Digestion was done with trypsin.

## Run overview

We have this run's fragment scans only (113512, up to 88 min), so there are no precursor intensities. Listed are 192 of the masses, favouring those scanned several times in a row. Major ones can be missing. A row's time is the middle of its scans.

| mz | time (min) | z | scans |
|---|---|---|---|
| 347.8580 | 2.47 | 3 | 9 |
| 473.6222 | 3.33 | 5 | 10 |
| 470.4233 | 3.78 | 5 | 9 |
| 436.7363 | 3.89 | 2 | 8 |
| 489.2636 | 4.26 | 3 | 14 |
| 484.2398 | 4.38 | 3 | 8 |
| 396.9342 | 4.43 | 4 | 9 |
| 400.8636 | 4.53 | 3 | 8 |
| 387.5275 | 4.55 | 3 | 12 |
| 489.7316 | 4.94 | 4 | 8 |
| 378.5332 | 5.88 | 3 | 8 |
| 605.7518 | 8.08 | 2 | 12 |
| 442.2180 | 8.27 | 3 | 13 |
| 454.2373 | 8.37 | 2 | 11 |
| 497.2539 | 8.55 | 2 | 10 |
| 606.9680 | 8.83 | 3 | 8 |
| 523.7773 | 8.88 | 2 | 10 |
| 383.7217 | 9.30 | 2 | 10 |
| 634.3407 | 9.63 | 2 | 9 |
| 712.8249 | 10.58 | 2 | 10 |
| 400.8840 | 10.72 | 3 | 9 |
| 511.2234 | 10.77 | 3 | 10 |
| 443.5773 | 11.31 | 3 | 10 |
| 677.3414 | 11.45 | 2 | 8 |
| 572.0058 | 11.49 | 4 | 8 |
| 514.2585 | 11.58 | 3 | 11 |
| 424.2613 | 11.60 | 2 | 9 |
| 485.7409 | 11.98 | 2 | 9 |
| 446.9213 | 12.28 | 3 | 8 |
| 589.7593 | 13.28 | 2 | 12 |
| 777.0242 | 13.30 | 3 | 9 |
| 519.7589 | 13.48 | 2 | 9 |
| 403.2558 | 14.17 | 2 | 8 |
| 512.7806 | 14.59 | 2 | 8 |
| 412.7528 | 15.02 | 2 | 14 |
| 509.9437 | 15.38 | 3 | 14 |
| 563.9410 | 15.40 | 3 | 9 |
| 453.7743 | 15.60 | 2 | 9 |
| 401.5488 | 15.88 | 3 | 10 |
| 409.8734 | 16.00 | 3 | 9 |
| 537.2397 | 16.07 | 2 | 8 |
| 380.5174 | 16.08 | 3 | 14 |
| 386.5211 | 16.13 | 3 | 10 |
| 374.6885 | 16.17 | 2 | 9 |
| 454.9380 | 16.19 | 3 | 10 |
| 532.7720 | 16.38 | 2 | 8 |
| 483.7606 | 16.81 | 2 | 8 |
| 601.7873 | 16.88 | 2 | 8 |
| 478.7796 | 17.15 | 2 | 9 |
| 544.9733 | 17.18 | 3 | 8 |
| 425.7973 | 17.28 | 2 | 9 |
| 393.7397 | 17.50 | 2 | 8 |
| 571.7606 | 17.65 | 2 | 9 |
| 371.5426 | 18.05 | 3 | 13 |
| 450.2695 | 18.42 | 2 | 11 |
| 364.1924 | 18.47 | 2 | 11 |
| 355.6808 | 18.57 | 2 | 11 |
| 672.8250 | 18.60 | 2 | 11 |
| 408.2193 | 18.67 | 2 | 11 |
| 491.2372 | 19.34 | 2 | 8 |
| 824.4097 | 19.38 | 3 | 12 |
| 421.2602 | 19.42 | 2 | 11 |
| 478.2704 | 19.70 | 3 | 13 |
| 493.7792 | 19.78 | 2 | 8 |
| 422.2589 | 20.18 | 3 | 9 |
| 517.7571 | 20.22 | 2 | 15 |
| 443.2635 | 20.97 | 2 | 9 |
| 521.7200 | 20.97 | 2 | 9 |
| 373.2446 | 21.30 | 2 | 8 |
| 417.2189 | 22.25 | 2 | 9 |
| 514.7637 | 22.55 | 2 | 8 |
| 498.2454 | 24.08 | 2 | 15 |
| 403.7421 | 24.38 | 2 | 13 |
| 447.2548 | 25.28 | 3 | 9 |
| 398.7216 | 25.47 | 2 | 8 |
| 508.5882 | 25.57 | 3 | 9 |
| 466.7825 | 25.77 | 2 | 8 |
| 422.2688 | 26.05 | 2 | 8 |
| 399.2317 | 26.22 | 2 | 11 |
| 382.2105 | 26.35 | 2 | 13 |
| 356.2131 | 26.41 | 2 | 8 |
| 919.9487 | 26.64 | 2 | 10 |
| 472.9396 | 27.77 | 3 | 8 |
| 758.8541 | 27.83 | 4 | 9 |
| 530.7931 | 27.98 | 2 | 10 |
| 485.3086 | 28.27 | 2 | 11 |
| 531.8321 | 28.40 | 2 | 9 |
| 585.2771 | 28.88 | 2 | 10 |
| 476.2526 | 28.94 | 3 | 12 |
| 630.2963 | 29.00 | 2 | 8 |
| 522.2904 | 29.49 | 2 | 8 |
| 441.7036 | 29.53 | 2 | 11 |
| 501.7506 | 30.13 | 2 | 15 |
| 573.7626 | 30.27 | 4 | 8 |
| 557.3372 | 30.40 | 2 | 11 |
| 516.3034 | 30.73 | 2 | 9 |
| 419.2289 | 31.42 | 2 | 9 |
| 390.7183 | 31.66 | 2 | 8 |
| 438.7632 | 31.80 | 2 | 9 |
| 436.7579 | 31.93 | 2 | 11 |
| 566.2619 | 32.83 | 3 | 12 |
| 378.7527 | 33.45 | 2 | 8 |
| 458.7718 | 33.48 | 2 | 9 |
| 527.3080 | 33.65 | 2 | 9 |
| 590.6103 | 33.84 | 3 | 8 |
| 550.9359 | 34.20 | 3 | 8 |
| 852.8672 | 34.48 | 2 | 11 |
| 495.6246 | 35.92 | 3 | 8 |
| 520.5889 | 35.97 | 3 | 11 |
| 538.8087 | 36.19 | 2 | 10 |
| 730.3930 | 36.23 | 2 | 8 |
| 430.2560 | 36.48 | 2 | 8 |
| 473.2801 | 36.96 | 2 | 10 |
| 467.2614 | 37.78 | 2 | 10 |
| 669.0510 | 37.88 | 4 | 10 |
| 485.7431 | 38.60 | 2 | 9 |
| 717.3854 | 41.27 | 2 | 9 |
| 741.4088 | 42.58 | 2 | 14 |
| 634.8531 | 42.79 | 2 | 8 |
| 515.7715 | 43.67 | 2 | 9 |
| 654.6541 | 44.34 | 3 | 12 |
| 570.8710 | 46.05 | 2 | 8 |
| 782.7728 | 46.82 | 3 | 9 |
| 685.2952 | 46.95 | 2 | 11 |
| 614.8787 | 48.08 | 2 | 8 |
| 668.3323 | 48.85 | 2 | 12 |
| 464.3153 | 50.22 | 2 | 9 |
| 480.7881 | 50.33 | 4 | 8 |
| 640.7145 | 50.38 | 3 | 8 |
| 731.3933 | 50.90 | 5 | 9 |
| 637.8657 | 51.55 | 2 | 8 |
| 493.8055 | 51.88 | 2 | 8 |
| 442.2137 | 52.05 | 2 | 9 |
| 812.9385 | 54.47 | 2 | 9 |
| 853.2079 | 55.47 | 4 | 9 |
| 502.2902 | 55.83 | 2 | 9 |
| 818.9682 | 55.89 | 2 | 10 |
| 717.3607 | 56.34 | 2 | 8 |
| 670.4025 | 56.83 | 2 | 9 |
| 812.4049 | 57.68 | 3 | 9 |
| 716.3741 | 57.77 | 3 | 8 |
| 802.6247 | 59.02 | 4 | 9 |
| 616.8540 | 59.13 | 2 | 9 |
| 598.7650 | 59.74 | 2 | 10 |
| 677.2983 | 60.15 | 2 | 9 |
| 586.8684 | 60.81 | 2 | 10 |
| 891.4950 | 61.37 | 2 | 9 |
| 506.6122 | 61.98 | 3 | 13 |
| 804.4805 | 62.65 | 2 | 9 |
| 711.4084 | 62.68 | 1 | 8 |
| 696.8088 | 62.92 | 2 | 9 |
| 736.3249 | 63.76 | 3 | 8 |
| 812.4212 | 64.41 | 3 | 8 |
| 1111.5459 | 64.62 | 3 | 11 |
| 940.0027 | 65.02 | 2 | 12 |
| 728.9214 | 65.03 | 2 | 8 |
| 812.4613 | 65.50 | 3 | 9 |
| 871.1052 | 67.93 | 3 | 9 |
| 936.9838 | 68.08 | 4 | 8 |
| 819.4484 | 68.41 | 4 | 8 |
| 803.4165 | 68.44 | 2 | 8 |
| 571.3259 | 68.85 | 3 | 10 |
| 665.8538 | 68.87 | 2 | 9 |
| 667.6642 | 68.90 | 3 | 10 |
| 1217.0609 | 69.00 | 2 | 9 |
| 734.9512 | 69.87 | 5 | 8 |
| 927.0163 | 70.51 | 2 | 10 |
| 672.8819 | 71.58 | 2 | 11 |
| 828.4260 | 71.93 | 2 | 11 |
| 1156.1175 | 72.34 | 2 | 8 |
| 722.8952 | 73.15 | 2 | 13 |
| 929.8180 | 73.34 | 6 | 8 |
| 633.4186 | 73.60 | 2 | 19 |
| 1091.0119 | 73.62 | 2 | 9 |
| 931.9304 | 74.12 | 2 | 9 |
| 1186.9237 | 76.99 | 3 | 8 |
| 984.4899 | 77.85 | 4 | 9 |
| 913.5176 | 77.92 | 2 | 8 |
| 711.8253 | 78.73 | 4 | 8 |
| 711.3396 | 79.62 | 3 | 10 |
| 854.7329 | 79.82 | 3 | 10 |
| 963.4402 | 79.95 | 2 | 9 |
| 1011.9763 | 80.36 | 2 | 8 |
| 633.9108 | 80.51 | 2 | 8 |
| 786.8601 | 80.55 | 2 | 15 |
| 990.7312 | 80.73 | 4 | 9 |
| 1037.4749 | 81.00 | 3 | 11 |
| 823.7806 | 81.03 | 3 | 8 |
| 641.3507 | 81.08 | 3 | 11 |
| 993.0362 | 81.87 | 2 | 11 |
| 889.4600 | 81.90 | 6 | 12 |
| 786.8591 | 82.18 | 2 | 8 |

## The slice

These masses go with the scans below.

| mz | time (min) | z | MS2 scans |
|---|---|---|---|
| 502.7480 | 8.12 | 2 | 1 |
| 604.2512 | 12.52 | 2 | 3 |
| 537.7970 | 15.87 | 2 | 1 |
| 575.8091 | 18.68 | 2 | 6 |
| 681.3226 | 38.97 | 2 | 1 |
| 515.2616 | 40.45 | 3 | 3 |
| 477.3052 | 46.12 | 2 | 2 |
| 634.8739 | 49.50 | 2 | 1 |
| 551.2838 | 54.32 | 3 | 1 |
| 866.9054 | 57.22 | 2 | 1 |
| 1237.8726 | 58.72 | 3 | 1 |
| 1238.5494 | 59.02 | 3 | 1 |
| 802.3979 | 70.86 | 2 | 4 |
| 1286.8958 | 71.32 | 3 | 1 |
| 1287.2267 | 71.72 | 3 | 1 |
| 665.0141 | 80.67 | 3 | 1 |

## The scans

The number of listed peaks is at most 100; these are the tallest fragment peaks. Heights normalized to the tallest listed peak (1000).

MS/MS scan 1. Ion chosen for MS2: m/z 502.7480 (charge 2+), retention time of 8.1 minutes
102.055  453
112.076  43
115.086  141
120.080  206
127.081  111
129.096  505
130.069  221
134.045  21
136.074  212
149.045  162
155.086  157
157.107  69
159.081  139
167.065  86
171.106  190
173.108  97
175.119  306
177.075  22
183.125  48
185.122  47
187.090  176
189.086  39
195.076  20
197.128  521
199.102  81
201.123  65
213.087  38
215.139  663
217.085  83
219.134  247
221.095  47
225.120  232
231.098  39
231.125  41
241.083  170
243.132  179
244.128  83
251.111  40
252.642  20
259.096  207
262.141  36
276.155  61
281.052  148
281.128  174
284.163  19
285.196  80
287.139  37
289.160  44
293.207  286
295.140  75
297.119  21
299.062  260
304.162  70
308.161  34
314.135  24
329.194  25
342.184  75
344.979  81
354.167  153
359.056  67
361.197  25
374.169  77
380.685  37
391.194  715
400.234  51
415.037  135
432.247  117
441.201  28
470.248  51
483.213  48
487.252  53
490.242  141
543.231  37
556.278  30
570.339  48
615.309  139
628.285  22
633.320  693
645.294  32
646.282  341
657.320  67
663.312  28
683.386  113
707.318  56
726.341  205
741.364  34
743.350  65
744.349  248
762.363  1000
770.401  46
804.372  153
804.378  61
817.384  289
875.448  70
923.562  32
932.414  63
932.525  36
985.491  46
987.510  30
Peak assignments:
m/z 175.12: y1
m/z 304.16: y2
m/z 391.19: y3
m/z 252.64: y4 2+
m/z 633.32: y5
m/z 762.36: y6
m/z 875.45: y7
m/z 243.13: b2
m/z 157.11: y1-H2O
m/z 374.17: y3-NH3
m/z 487.25: y4-NH3
m/z 244.13: y4-NH3 2+
m/z 615.31: y5-H2O
m/z 308.16: y5-H2O 2+
m/z 744.35: y6-H2O
m/z 354.17: b3-H2O
m/z 483.21: b4-H2O
m/z 102.06: a1
m/z 215.14: a2
Putative peptide: ELEEISER, probability 90%; ELEELSER, probability 10%

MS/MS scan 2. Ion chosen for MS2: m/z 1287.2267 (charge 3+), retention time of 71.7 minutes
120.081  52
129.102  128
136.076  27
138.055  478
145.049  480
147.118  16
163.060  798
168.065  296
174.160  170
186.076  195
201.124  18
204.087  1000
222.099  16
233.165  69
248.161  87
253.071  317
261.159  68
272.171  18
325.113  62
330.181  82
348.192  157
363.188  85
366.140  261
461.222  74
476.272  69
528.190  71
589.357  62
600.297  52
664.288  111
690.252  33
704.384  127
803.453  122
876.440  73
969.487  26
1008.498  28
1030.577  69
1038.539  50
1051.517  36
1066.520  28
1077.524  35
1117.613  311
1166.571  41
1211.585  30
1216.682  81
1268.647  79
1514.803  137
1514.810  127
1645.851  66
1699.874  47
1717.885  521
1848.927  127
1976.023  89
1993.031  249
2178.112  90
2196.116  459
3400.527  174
Peak assignments:
m/z 248.16: y2
m/z 363.19: y3
m/z 476.27: y4
m/z 589.36: y5
m/z 704.38: y6
m/z 803.45: y7
m/z 1030.58: y9
m/z 1117.61: y10
m/z 1216.68: y11
m/z 1514.80: y14
m/z 1645.85: y15
m/z 261.16: b2
m/z 348.19: b3
m/z 129.10: y1-H2O
m/z 330.18: b3-H2O
m/z 461.22: b4-H2O
m/z 233.17: a2
m/z 138.06: oxonium HexNAc fragment
m/z 168.07: oxonium HexNAc-2H2O
m/z 186.08: oxonium HexNAc-H2O
m/z 204.09: oxonium HexNAc
m/z 366.14: oxonium HexHexNAc
m/z 528.19: oxonium Hex2HexNAc
m/z 1993.03: Y0
m/z 2196.12: Y1
m/z 201.12: internal-IS
m/z 120.08: Imm-F
Putative peptide: FISMPSN[Glycan:HexNAc2Hex9]VSNIVDLLDTK as its M+2 isotope, probability 90%

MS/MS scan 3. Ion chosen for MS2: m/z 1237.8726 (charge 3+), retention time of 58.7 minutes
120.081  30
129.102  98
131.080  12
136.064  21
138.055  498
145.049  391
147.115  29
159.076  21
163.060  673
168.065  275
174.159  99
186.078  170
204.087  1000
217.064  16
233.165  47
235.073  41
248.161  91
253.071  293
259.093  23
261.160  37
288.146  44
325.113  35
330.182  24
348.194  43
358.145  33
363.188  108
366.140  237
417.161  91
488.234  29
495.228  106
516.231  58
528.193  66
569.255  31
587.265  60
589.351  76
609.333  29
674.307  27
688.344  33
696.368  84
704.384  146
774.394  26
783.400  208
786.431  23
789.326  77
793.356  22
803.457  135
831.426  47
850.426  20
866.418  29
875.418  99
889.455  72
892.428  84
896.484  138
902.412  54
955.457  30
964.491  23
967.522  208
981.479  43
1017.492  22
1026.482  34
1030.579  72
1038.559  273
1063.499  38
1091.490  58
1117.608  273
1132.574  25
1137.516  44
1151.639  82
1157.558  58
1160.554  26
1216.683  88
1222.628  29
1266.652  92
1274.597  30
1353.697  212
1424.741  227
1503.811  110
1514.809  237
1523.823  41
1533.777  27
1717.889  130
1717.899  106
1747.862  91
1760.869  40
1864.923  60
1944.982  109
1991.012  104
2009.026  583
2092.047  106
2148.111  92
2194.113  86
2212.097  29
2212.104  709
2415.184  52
Peak assignments:
m/z 147.12: y1
m/z 248.16: y2
m/z 363.19: y3
m/z 589.35: y5
m/z 704.38: y6
m/z 803.46: y7
m/z 1030.58: y9
m/z 1117.61: y10
m/z 1216.68: y11
m/z 1514.81: y14
m/z 831.43: y15 2+
m/z 261.16: b2
m/z 348.19: b3
m/z 495.23: b4
m/z 793.36: b7
m/z 892.43: b8
m/z 1533.78: b14
m/z 129.10: y1-H2O
m/z 786.43: y7-NH3
m/z 330.18: b3-H2O
m/z 233.17: a2
m/z 138.06: oxonium HexNAc fragment
m/z 168.07: oxonium HexNAc-2H2O
m/z 186.08: oxonium HexNAc-H2O
m/z 204.09: oxonium HexNAc
m/z 366.14: oxonium HexHexNAc
m/z 528.19: oxonium Hex2HexNAc
m/z 2009.03: Y0
m/z 2212.10: Y1
m/z 2415.18: Y2
m/z 217.06: internal-SM[Oxidation]-H2O
m/z 235.07: internal-SM[Oxidation]
m/z 120.08: Imm-F
Putative peptide: FISM[Oxidation]PSN[Glycan:HexNAc2Hex8]VSNIVDLLDTK, probability 90%

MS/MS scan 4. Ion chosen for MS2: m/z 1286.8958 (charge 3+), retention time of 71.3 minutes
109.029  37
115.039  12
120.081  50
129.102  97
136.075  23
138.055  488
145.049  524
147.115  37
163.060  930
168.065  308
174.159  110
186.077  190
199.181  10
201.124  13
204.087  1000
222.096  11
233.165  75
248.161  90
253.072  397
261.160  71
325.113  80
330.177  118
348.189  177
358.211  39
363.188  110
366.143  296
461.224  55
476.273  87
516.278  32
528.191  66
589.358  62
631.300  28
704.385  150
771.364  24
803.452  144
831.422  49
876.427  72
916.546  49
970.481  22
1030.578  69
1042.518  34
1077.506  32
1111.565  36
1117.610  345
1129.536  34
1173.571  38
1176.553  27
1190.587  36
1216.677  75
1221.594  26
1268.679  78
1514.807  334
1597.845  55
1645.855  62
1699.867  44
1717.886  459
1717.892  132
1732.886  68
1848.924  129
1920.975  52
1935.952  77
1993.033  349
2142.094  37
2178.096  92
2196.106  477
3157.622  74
Peak assignments:
m/z 147.12: y1
m/z 248.16: y2
m/z 363.19: y3
m/z 476.27: y4
m/z 589.36: y5
m/z 704.39: y6
m/z 803.45: y7
m/z 916.55: y8
m/z 1030.58: y9
m/z 1117.61: y10
m/z 1216.68: y11
m/z 1514.81: y14
m/z 1645.86: y15
m/z 1732.89: y16
m/z 261.16: b2
m/z 348.19: b3
m/z 876.43: b8
m/z 1077.51: b10
m/z 1190.59: b11
m/z 129.10: y1-H2O
m/z 330.18: b3-H2O
m/z 461.22: b4-H2O
m/z 1173.57: b11-NH3
m/z 233.17: a2
m/z 138.06: oxonium HexNAc fragment
m/z 168.07: oxonium HexNAc-2H2O
m/z 186.08: oxonium HexNAc-H2O
m/z 204.09: oxonium HexNAc
m/z 366.14: oxonium HexHexNAc
m/z 528.19: oxonium Hex2HexNAc
m/z 1993.03: Y0
m/z 2196.11: Y1
m/z 201.12: internal-IS
m/z 120.08: Imm-F
Putative peptide: FISMPSN[Glycan:HexNAc2Hex9]VSNIVDLLDTK as its M+1 isotope, probability 90%

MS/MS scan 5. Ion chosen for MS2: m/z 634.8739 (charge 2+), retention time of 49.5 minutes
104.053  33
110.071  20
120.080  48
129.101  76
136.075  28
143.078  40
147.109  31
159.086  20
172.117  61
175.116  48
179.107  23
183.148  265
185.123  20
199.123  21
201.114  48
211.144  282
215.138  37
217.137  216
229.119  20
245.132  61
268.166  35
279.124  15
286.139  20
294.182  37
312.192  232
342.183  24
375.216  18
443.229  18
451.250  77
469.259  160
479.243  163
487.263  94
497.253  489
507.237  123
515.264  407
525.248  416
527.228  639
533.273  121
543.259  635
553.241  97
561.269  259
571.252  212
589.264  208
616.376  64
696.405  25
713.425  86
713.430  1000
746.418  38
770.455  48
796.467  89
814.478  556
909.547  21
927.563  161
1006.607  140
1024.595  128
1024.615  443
Peak assignments:
m/z 175.12: y1
m/z 616.38: y6
m/z 713.43: y7
m/z 814.48: y8
m/z 927.56: y9
m/z 1024.62: y10
m/z 245.13: b2
m/z 342.18: b3
m/z 696.41: y7-NH3
m/z 796.47: y8-H2O
m/z 909.55: y9-H2O
m/z 1006.61: y10-H2O
m/z 217.14: a2
m/z 294.18: internal-PLT-H2O
m/z 312.19: internal-PLT
m/z 104.05: Imm-M
Putative peptide: MLPLTPASGLIR, probability 99%

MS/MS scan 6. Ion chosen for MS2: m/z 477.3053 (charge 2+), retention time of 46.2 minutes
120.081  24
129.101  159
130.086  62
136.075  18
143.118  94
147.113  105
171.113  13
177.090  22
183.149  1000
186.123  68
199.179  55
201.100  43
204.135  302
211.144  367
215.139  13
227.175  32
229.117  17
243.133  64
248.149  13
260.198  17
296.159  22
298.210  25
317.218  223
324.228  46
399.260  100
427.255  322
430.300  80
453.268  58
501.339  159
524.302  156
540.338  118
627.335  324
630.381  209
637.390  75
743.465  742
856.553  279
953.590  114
Peak assignments:
m/z 147.11: y1
m/z 204.14: y2
m/z 317.22: y3
m/z 430.30: y4
m/z 501.34: y5
m/z 630.38: y6
m/z 743.47: y7
m/z 856.55: y8
m/z 211.14: b2
m/z 324.23: b3
m/z 453.27: b4
m/z 524.30: b5
m/z 637.39: b6
m/z 129.10: y1-H2O
m/z 130.09: y1-NH3
m/z 186.12: y2-H2O
m/z 183.15: a2
m/z 143.12: internal-IG-CO
m/z 171.11: internal-IG
m/z 199.18: internal-II-CO
m/z 215.14: internal-IE-CO
m/z 227.18: internal-II
m/z 243.13: internal-IE
m/z 298.21: internal-ALI
m/z 427.26: internal-IIEA
Putative peptide: PIIEALIGK, probability 90%

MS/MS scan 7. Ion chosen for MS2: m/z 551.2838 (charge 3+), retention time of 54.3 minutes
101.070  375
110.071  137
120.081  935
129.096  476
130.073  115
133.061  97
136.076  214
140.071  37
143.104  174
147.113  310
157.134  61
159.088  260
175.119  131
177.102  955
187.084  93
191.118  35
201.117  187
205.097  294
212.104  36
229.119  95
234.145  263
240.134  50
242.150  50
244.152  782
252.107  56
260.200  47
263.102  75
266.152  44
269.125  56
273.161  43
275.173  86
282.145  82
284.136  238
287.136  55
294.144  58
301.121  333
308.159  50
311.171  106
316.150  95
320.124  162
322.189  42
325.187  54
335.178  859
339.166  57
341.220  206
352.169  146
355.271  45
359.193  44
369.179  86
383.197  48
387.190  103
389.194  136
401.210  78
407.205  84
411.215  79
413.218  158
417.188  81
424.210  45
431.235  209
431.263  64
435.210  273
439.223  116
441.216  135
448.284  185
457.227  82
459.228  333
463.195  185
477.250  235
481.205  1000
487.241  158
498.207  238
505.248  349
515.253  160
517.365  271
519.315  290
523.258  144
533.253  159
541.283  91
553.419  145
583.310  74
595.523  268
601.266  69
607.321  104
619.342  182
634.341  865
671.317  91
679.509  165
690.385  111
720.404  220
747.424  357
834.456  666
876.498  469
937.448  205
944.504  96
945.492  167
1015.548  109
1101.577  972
Peak assignments:
m/z 147.11: y1
m/z 234.15: y2
m/z 519.32: y5
m/z 634.34: y6
m/z 747.42: y7
m/z 834.46: y8
m/z 205.10: b2
m/z 320.12: b3
m/z 944.50: y9-H2O
m/z 945.49: y9-NH3
m/z 1015.55: y10-H2O
m/z 187.08: b2-H2O
m/z 601.27: b6-NH3
m/z 671.32: b7-H2O
m/z 177.10: a2
m/z 242.15: internal-GLA
m/z 269.13: internal-AQS-H2O
m/z 287.14: internal-AQS
m/z 316.15: internal-SLD
m/z 387.19: internal-SLDA
m/z 101.07: Imm-Q
m/z 120.08: Imm-F
Putative peptide: GFDQGLAQSLDAITSK as its M+1 isotope, probability 99%

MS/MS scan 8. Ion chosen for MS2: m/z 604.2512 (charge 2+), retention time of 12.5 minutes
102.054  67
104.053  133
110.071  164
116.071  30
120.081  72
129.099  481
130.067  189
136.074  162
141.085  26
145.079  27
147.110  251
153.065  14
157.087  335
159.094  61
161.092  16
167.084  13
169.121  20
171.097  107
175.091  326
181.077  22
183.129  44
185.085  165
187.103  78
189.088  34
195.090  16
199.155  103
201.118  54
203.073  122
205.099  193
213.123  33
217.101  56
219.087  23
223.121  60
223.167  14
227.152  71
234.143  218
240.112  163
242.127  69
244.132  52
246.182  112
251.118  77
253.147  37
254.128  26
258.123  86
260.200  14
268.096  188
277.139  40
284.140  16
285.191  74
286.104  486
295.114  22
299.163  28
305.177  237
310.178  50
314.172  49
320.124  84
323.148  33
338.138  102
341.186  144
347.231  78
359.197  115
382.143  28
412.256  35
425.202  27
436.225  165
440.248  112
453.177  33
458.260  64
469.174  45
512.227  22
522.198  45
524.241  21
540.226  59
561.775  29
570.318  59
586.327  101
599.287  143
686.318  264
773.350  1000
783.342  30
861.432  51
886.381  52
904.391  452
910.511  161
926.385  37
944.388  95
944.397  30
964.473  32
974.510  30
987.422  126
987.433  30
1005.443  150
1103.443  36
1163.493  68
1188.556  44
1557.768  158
Peak assignments:
m/z 147.11: y1
m/z 234.14: y2
m/z 305.18: y3
m/z 436.23: y4
m/z 599.29: y5
m/z 686.32: y6
m/z 773.35: y7
m/z 904.39: y8
m/z 1005.44: y9
m/z 886.38: y8-H2O
m/z 987.43: y9-H2O
m/z 286.10: b3-H2O
m/z 382.14: internal-SYM
m/z 453.18: internal-SYMA
m/z 469.17: internal-MSSY
m/z 104.05: Imm-M
m/z 136.07: Imm-Y
Putative peptide: DSTMSSYMASK, probability 99%

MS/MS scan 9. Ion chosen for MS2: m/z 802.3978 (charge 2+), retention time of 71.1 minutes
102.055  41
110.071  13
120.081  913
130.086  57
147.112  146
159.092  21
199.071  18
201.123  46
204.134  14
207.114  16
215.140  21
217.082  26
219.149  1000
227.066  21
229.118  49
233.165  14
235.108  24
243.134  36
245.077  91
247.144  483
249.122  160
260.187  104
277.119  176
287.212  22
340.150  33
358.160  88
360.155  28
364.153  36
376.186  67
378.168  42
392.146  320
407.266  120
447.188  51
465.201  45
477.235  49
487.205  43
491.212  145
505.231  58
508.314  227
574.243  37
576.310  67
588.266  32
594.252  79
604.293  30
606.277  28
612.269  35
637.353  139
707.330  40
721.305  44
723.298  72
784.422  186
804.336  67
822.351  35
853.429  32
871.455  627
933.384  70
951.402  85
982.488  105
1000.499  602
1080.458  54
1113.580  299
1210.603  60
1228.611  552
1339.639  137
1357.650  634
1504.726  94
Peak assignments:
m/z 147.11: y1
m/z 407.27: y3
m/z 508.31: y4
m/z 637.35: y5
m/z 784.42: y6
m/z 871.46: y7
m/z 1000.50: y8
m/z 1113.58: y9
m/z 1228.61: y10
m/z 1357.65: y11
m/z 1504.73: y12
m/z 247.14: b2
m/z 376.19: b3
m/z 491.21: b4
m/z 604.29: b5
m/z 130.09: y1-NH3
m/z 982.49: y8-H2O
m/z 1210.60: y10-H2O
m/z 1339.64: y11-H2O
m/z 219.15: a2
m/z 199.07: internal-ES-H2O
m/z 201.12: internal-DL-CO
m/z 207.11: internal-SF-CO
m/z 215.14: internal-LE-CO
m/z 217.08: internal-ES
m/z 227.07: internal-ED-H2O
m/z 229.12: internal-DL
m/z 235.11: internal-SF
m/z 243.13: internal-LE
m/z 245.08: internal-ED
m/z 249.12: internal-TF
m/z 277.12: internal-FE
m/z 340.15: internal-EDL-H2O
m/z 358.16: internal-EDL
m/z 360.16: internal-FET-H2O
m/z 364.15: internal-ESF
m/z 378.17: internal-FET
m/z 392.15: internal-FED
m/z 465.20: internal-SFET
m/z 477.24: internal-LESF
m/z 487.21: internal-EDLE
m/z 505.23: internal-FEDL
m/z 102.06: Imm-E
m/z 120.08: Imm-F
Putative peptide: VFEDLESFETFIK, probability 99%

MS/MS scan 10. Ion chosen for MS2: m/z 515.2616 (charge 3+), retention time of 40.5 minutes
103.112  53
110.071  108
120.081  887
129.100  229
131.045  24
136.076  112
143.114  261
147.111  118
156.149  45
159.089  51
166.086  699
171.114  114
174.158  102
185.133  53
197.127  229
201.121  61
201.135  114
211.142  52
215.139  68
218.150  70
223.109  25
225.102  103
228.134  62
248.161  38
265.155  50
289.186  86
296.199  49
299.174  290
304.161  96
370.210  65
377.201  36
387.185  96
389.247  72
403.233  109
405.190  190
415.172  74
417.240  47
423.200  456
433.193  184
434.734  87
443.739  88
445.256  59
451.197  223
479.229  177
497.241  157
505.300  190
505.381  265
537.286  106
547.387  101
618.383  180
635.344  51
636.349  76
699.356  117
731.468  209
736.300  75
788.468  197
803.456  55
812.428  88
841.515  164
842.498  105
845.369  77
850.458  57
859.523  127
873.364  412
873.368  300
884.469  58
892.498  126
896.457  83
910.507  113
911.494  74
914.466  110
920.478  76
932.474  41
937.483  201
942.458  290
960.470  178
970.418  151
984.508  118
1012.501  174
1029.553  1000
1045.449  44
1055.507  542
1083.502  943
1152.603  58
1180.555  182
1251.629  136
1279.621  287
Peak assignments:
m/z 166.09: y1
m/z 265.16: y2
m/z 736.30: b6
m/z 873.36: b7
m/z 970.42: b8
m/z 1083.50: b9
m/z 1180.56: b10
m/z 1279.62: b11
m/z 223.11: a2
m/z 845.37: a7
m/z 1055.51: a9
m/z 1251.63: a11
m/z 296.20: internal-PVV
m/z 415.17: internal-HNY
m/z 445.26: internal-HPLP
m/z 110.07: Imm-H
m/z 120.08: Imm-F
m/z 136.08: Imm-Y
Putative peptide: YSAHNYHPLPVVF, probability 99%

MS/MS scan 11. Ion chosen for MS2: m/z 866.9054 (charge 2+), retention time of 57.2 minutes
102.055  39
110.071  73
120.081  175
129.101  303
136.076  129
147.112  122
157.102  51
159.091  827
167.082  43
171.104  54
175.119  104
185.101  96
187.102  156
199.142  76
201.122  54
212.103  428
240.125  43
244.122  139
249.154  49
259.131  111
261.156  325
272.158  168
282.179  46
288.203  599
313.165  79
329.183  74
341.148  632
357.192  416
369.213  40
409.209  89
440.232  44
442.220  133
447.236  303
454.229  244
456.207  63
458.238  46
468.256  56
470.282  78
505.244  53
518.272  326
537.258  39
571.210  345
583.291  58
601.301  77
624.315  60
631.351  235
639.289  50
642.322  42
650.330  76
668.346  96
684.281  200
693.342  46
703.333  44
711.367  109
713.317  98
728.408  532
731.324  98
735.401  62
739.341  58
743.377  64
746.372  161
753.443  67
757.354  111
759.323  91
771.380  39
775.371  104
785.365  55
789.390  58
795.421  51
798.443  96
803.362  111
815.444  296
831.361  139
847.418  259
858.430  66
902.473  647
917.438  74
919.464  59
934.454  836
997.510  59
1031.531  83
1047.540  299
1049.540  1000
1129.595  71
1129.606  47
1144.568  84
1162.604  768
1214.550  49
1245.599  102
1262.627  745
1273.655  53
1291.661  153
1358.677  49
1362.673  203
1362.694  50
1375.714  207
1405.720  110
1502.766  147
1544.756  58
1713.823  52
Peak assignments:
m/z 147.11: y1
m/z 261.16: y2
m/z 447.24: y3
m/z 518.27: y4
m/z 631.35: y5
m/z 728.41: y6
m/z 815.44: y7
m/z 902.47: y8
m/z 1049.54: y9
m/z 1162.60: y10
m/z 1291.66: y11
m/z 1405.72: y12
m/z 1502.77: y13
m/z 571.21: b5
m/z 684.28: b6
m/z 831.36: b7
m/z 129.10: y1-H2O
m/z 1031.53: y9-H2O
m/z 1273.66: y11-H2O
m/z 743.38: y13-NH3 2+
m/z 803.36: a7
m/z 212.10: internal-PN
m/z 282.18: internal-PIA
m/z 341.15: internal-PNE
m/z 369.21: internal-SPIA
m/z 454.23: internal-PNEL
m/z 601.30: internal-PNELF
m/z 102.06: Imm-E
m/z 120.08: Imm-F
m/z 159.09: Imm-W
Putative peptide: DDPNELFSSPIAWNK, probability 90%

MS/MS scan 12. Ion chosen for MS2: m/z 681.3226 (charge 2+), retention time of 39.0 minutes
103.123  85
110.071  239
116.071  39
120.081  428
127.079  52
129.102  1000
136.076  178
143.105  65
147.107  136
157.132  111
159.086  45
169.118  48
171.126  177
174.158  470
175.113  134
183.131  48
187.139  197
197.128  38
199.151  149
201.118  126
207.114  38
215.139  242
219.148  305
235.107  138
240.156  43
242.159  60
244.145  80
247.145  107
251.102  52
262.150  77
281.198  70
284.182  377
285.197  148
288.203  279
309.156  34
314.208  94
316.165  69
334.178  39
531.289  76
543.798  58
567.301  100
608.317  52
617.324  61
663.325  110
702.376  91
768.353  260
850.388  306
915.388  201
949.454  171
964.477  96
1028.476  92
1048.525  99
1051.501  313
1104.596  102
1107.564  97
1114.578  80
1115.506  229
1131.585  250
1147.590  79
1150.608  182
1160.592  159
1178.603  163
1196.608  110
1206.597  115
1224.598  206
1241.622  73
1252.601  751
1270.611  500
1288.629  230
Peak assignments:
m/z 288.20: y2
m/z 768.35: y6
m/z 915.39: y7
m/z 1028.48: y8
m/z 1115.51: y9
m/z 247.15: b2
m/z 334.18: b3
m/z 964.48: y8-CH4SO
m/z 1051.50: y9-CH4SO
m/z 316.17: b3-H2O
m/z 663.33: b6-H2O
m/z 219.15: a2
m/z 120.08: Imm-F
m/z 136.08: Imm-Y
Putative peptide: VFSLM[Oxidation]SDYDIR, probability 75%

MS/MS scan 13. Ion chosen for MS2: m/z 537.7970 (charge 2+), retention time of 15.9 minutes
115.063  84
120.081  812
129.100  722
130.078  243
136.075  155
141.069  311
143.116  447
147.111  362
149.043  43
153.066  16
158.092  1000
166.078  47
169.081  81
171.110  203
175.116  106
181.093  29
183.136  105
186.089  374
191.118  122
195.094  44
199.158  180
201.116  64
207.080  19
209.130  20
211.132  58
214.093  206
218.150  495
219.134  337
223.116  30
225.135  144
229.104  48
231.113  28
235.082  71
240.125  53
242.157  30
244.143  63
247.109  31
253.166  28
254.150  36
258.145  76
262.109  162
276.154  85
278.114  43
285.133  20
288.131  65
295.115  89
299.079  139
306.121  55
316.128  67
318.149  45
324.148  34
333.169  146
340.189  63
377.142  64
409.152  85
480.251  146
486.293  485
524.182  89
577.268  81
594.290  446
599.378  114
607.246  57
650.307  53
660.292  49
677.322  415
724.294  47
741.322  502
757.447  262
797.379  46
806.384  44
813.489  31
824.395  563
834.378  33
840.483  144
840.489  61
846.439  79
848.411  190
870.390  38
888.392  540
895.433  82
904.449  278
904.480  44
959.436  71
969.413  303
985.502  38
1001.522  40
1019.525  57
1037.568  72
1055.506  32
Peak assignments:
m/z 147.11: y1
m/z 276.15: y2
m/z 486.29: y4
m/z 599.38: y5
m/z 757.45: y7
m/z 904.48: y8
m/z 171.11: b2
m/z 318.15: b3
m/z 258.15: y2-H2O
m/z 840.48: y8-CH4SO
m/z 254.15: b3-CH4SO
m/z 143.12: a2
Putative peptide: AVM[Oxidation]SALPIEK, probability 99%
Probable second peptide in the scan: NAFM[Oxidation]NFDAK [z=2] - b2 186.09, y2 218.15, y5 594.29, y6 741.32, y7 888.39, y8 959.44

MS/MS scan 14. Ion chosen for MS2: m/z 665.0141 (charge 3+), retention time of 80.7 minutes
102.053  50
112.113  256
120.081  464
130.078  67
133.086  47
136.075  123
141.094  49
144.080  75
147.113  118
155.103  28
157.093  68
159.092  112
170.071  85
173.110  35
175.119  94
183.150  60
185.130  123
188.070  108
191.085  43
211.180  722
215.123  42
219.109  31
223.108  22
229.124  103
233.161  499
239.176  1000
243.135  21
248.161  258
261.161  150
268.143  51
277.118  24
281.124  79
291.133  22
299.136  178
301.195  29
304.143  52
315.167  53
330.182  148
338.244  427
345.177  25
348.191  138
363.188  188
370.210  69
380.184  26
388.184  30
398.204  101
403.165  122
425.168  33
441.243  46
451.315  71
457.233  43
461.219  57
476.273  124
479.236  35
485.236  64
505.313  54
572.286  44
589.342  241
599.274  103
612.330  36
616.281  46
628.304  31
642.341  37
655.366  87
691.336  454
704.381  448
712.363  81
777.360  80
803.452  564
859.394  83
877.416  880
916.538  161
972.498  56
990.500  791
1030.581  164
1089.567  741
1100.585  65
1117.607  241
Peak assignments:
m/z 147.11: y1
m/z 248.16: y2
m/z 363.19: y3
m/z 476.27: y4
m/z 704.38: y6
m/z 803.45: y7
m/z 916.54: y8
m/z 1030.58: y9
m/z 1117.61: y10
m/z 261.16: b2
m/z 348.19: b3
m/z 479.24: b4
m/z 777.36: b7
m/z 345.18: y3-H2O
m/z 1100.59: y10-NH3
m/z 330.18: b3-H2O
m/z 461.22: b4-H2O
m/z 859.39: b8-NH3
m/z 281.12: internal-PSN-H2O
m/z 299.14: internal-PSN
m/z 315.17: internal-SNI
m/z 388.18: internal-SNVS
m/z 398.20: internal-PSNV
m/z 403.17: internal-SMPS
m/z 457.23: internal-DLLD
m/z 485.24: internal-PSNVS
m/z 120.08: Imm-F
Putative peptide: FISMPSNVSNIVDLLDTK, probability 99%

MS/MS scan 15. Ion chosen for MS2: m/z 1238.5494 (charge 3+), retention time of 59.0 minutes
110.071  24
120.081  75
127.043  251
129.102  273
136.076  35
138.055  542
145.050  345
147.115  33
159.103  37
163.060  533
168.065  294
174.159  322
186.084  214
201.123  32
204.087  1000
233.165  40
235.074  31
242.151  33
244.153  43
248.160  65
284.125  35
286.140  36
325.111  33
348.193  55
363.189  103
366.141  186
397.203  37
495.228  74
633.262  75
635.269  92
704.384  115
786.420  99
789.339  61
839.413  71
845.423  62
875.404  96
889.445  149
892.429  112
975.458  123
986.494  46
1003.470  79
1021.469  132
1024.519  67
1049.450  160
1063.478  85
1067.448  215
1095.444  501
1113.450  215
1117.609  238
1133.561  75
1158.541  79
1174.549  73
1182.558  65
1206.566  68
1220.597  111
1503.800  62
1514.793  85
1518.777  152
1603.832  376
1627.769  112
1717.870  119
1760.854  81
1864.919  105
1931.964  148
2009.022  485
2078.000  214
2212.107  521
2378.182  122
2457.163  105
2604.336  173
Peak assignments:
m/z 147.12: y1
m/z 248.16: y2
m/z 363.19: y3
m/z 704.38: y6
m/z 1117.61: y10
m/z 1514.79: y14
m/z 348.19: b3
m/z 495.23: b4
m/z 892.43: b8
m/z 1206.57: b11
m/z 129.10: y1-H2O
m/z 786.42: y7-NH3
m/z 875.40: b8-NH3
m/z 233.17: a2
m/z 138.06: oxonium HexNAc fragment
m/z 168.07: oxonium HexNAc-2H2O
m/z 204.09: oxonium HexNAc
m/z 366.14: oxonium HexHexNAc
m/z 2009.02: Y0
m/z 2212.11: Y1
m/z 120.08: Imm-F
Putative peptide: FISM[Oxidation]PSN[Glycan:HexNAc2Hex8]VSNIVDLLDTK as its M+2 isotope, probability 90%

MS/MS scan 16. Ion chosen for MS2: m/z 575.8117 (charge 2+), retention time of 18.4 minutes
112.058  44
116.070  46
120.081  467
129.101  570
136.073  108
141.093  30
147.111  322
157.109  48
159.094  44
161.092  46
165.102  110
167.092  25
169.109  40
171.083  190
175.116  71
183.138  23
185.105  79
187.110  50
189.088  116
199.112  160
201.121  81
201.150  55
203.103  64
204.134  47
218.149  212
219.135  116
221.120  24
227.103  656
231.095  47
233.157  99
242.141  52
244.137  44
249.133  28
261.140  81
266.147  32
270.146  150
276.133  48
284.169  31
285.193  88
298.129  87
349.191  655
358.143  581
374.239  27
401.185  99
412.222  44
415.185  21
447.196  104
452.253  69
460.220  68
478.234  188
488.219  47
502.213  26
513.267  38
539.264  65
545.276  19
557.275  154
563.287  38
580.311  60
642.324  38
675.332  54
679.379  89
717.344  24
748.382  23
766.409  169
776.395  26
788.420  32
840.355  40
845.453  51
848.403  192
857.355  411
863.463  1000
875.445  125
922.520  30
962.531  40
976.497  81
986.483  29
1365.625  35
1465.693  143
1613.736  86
Peak assignments:
m/z 147.11: y1
m/z 204.13: y2
m/z 452.25: y4
m/z 580.31: y5
m/z 679.38: y6
m/z 766.41: y7
m/z 863.46: y8
m/z 962.53: y9
m/z 189.09: b2
m/z 129.10: y1-H2O
m/z 187.11: y2-NH3
m/z 563.29: y5-NH3
m/z 845.45: y8-H2O
m/z 270.15: b3-H2O
m/z 161.09: a2
m/z 412.22: internal-PSVQ
m/z 513.27: internal-PSVQT
m/z 120.08: Imm-F
Putative peptide: STVPSVQTFGK, probability 99%

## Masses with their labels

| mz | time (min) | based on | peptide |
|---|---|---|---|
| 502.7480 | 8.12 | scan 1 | ELEEISER |
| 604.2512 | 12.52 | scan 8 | DSTMSSYMASK |
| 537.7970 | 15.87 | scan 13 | AVM[Oxidation]SALPIEK |
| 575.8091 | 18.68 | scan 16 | STVPSVQTFGK |
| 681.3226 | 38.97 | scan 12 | VFSLM[Oxidation]SDYDIR (uncertain) |
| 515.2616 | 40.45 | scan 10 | YSAHNYHPLPVVF |
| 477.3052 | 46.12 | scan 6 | PIIEALIGK |
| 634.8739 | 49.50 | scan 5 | MLPLTPASGLIR |
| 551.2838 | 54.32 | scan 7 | GFDQGLAQSLDAITSK as its M+1 isotope |
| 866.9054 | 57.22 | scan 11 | DDPNELFSSPIAWNK |
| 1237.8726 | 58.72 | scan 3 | FISM[Oxidation]PSN[Glycan:HexNAc2Hex8]VSNIVDLLDTK |
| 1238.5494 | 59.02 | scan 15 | FISM[Oxidation]PSN[Glycan:HexNAc2Hex8]VSNIVDLLDTK as its M+2 isotope |
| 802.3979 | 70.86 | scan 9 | VFEDLESFETFIK |
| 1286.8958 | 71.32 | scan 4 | FISMPSN[Glycan:HexNAc2Hex9]VSNIVDLLDTK as its M+1 isotope |
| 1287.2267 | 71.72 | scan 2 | FISMPSN[Glycan:HexNAc2Hex9]VSNIVDLLDTK as its M+2 isotope |
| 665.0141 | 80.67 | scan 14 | FISMPSNVSNIVDLLDTK |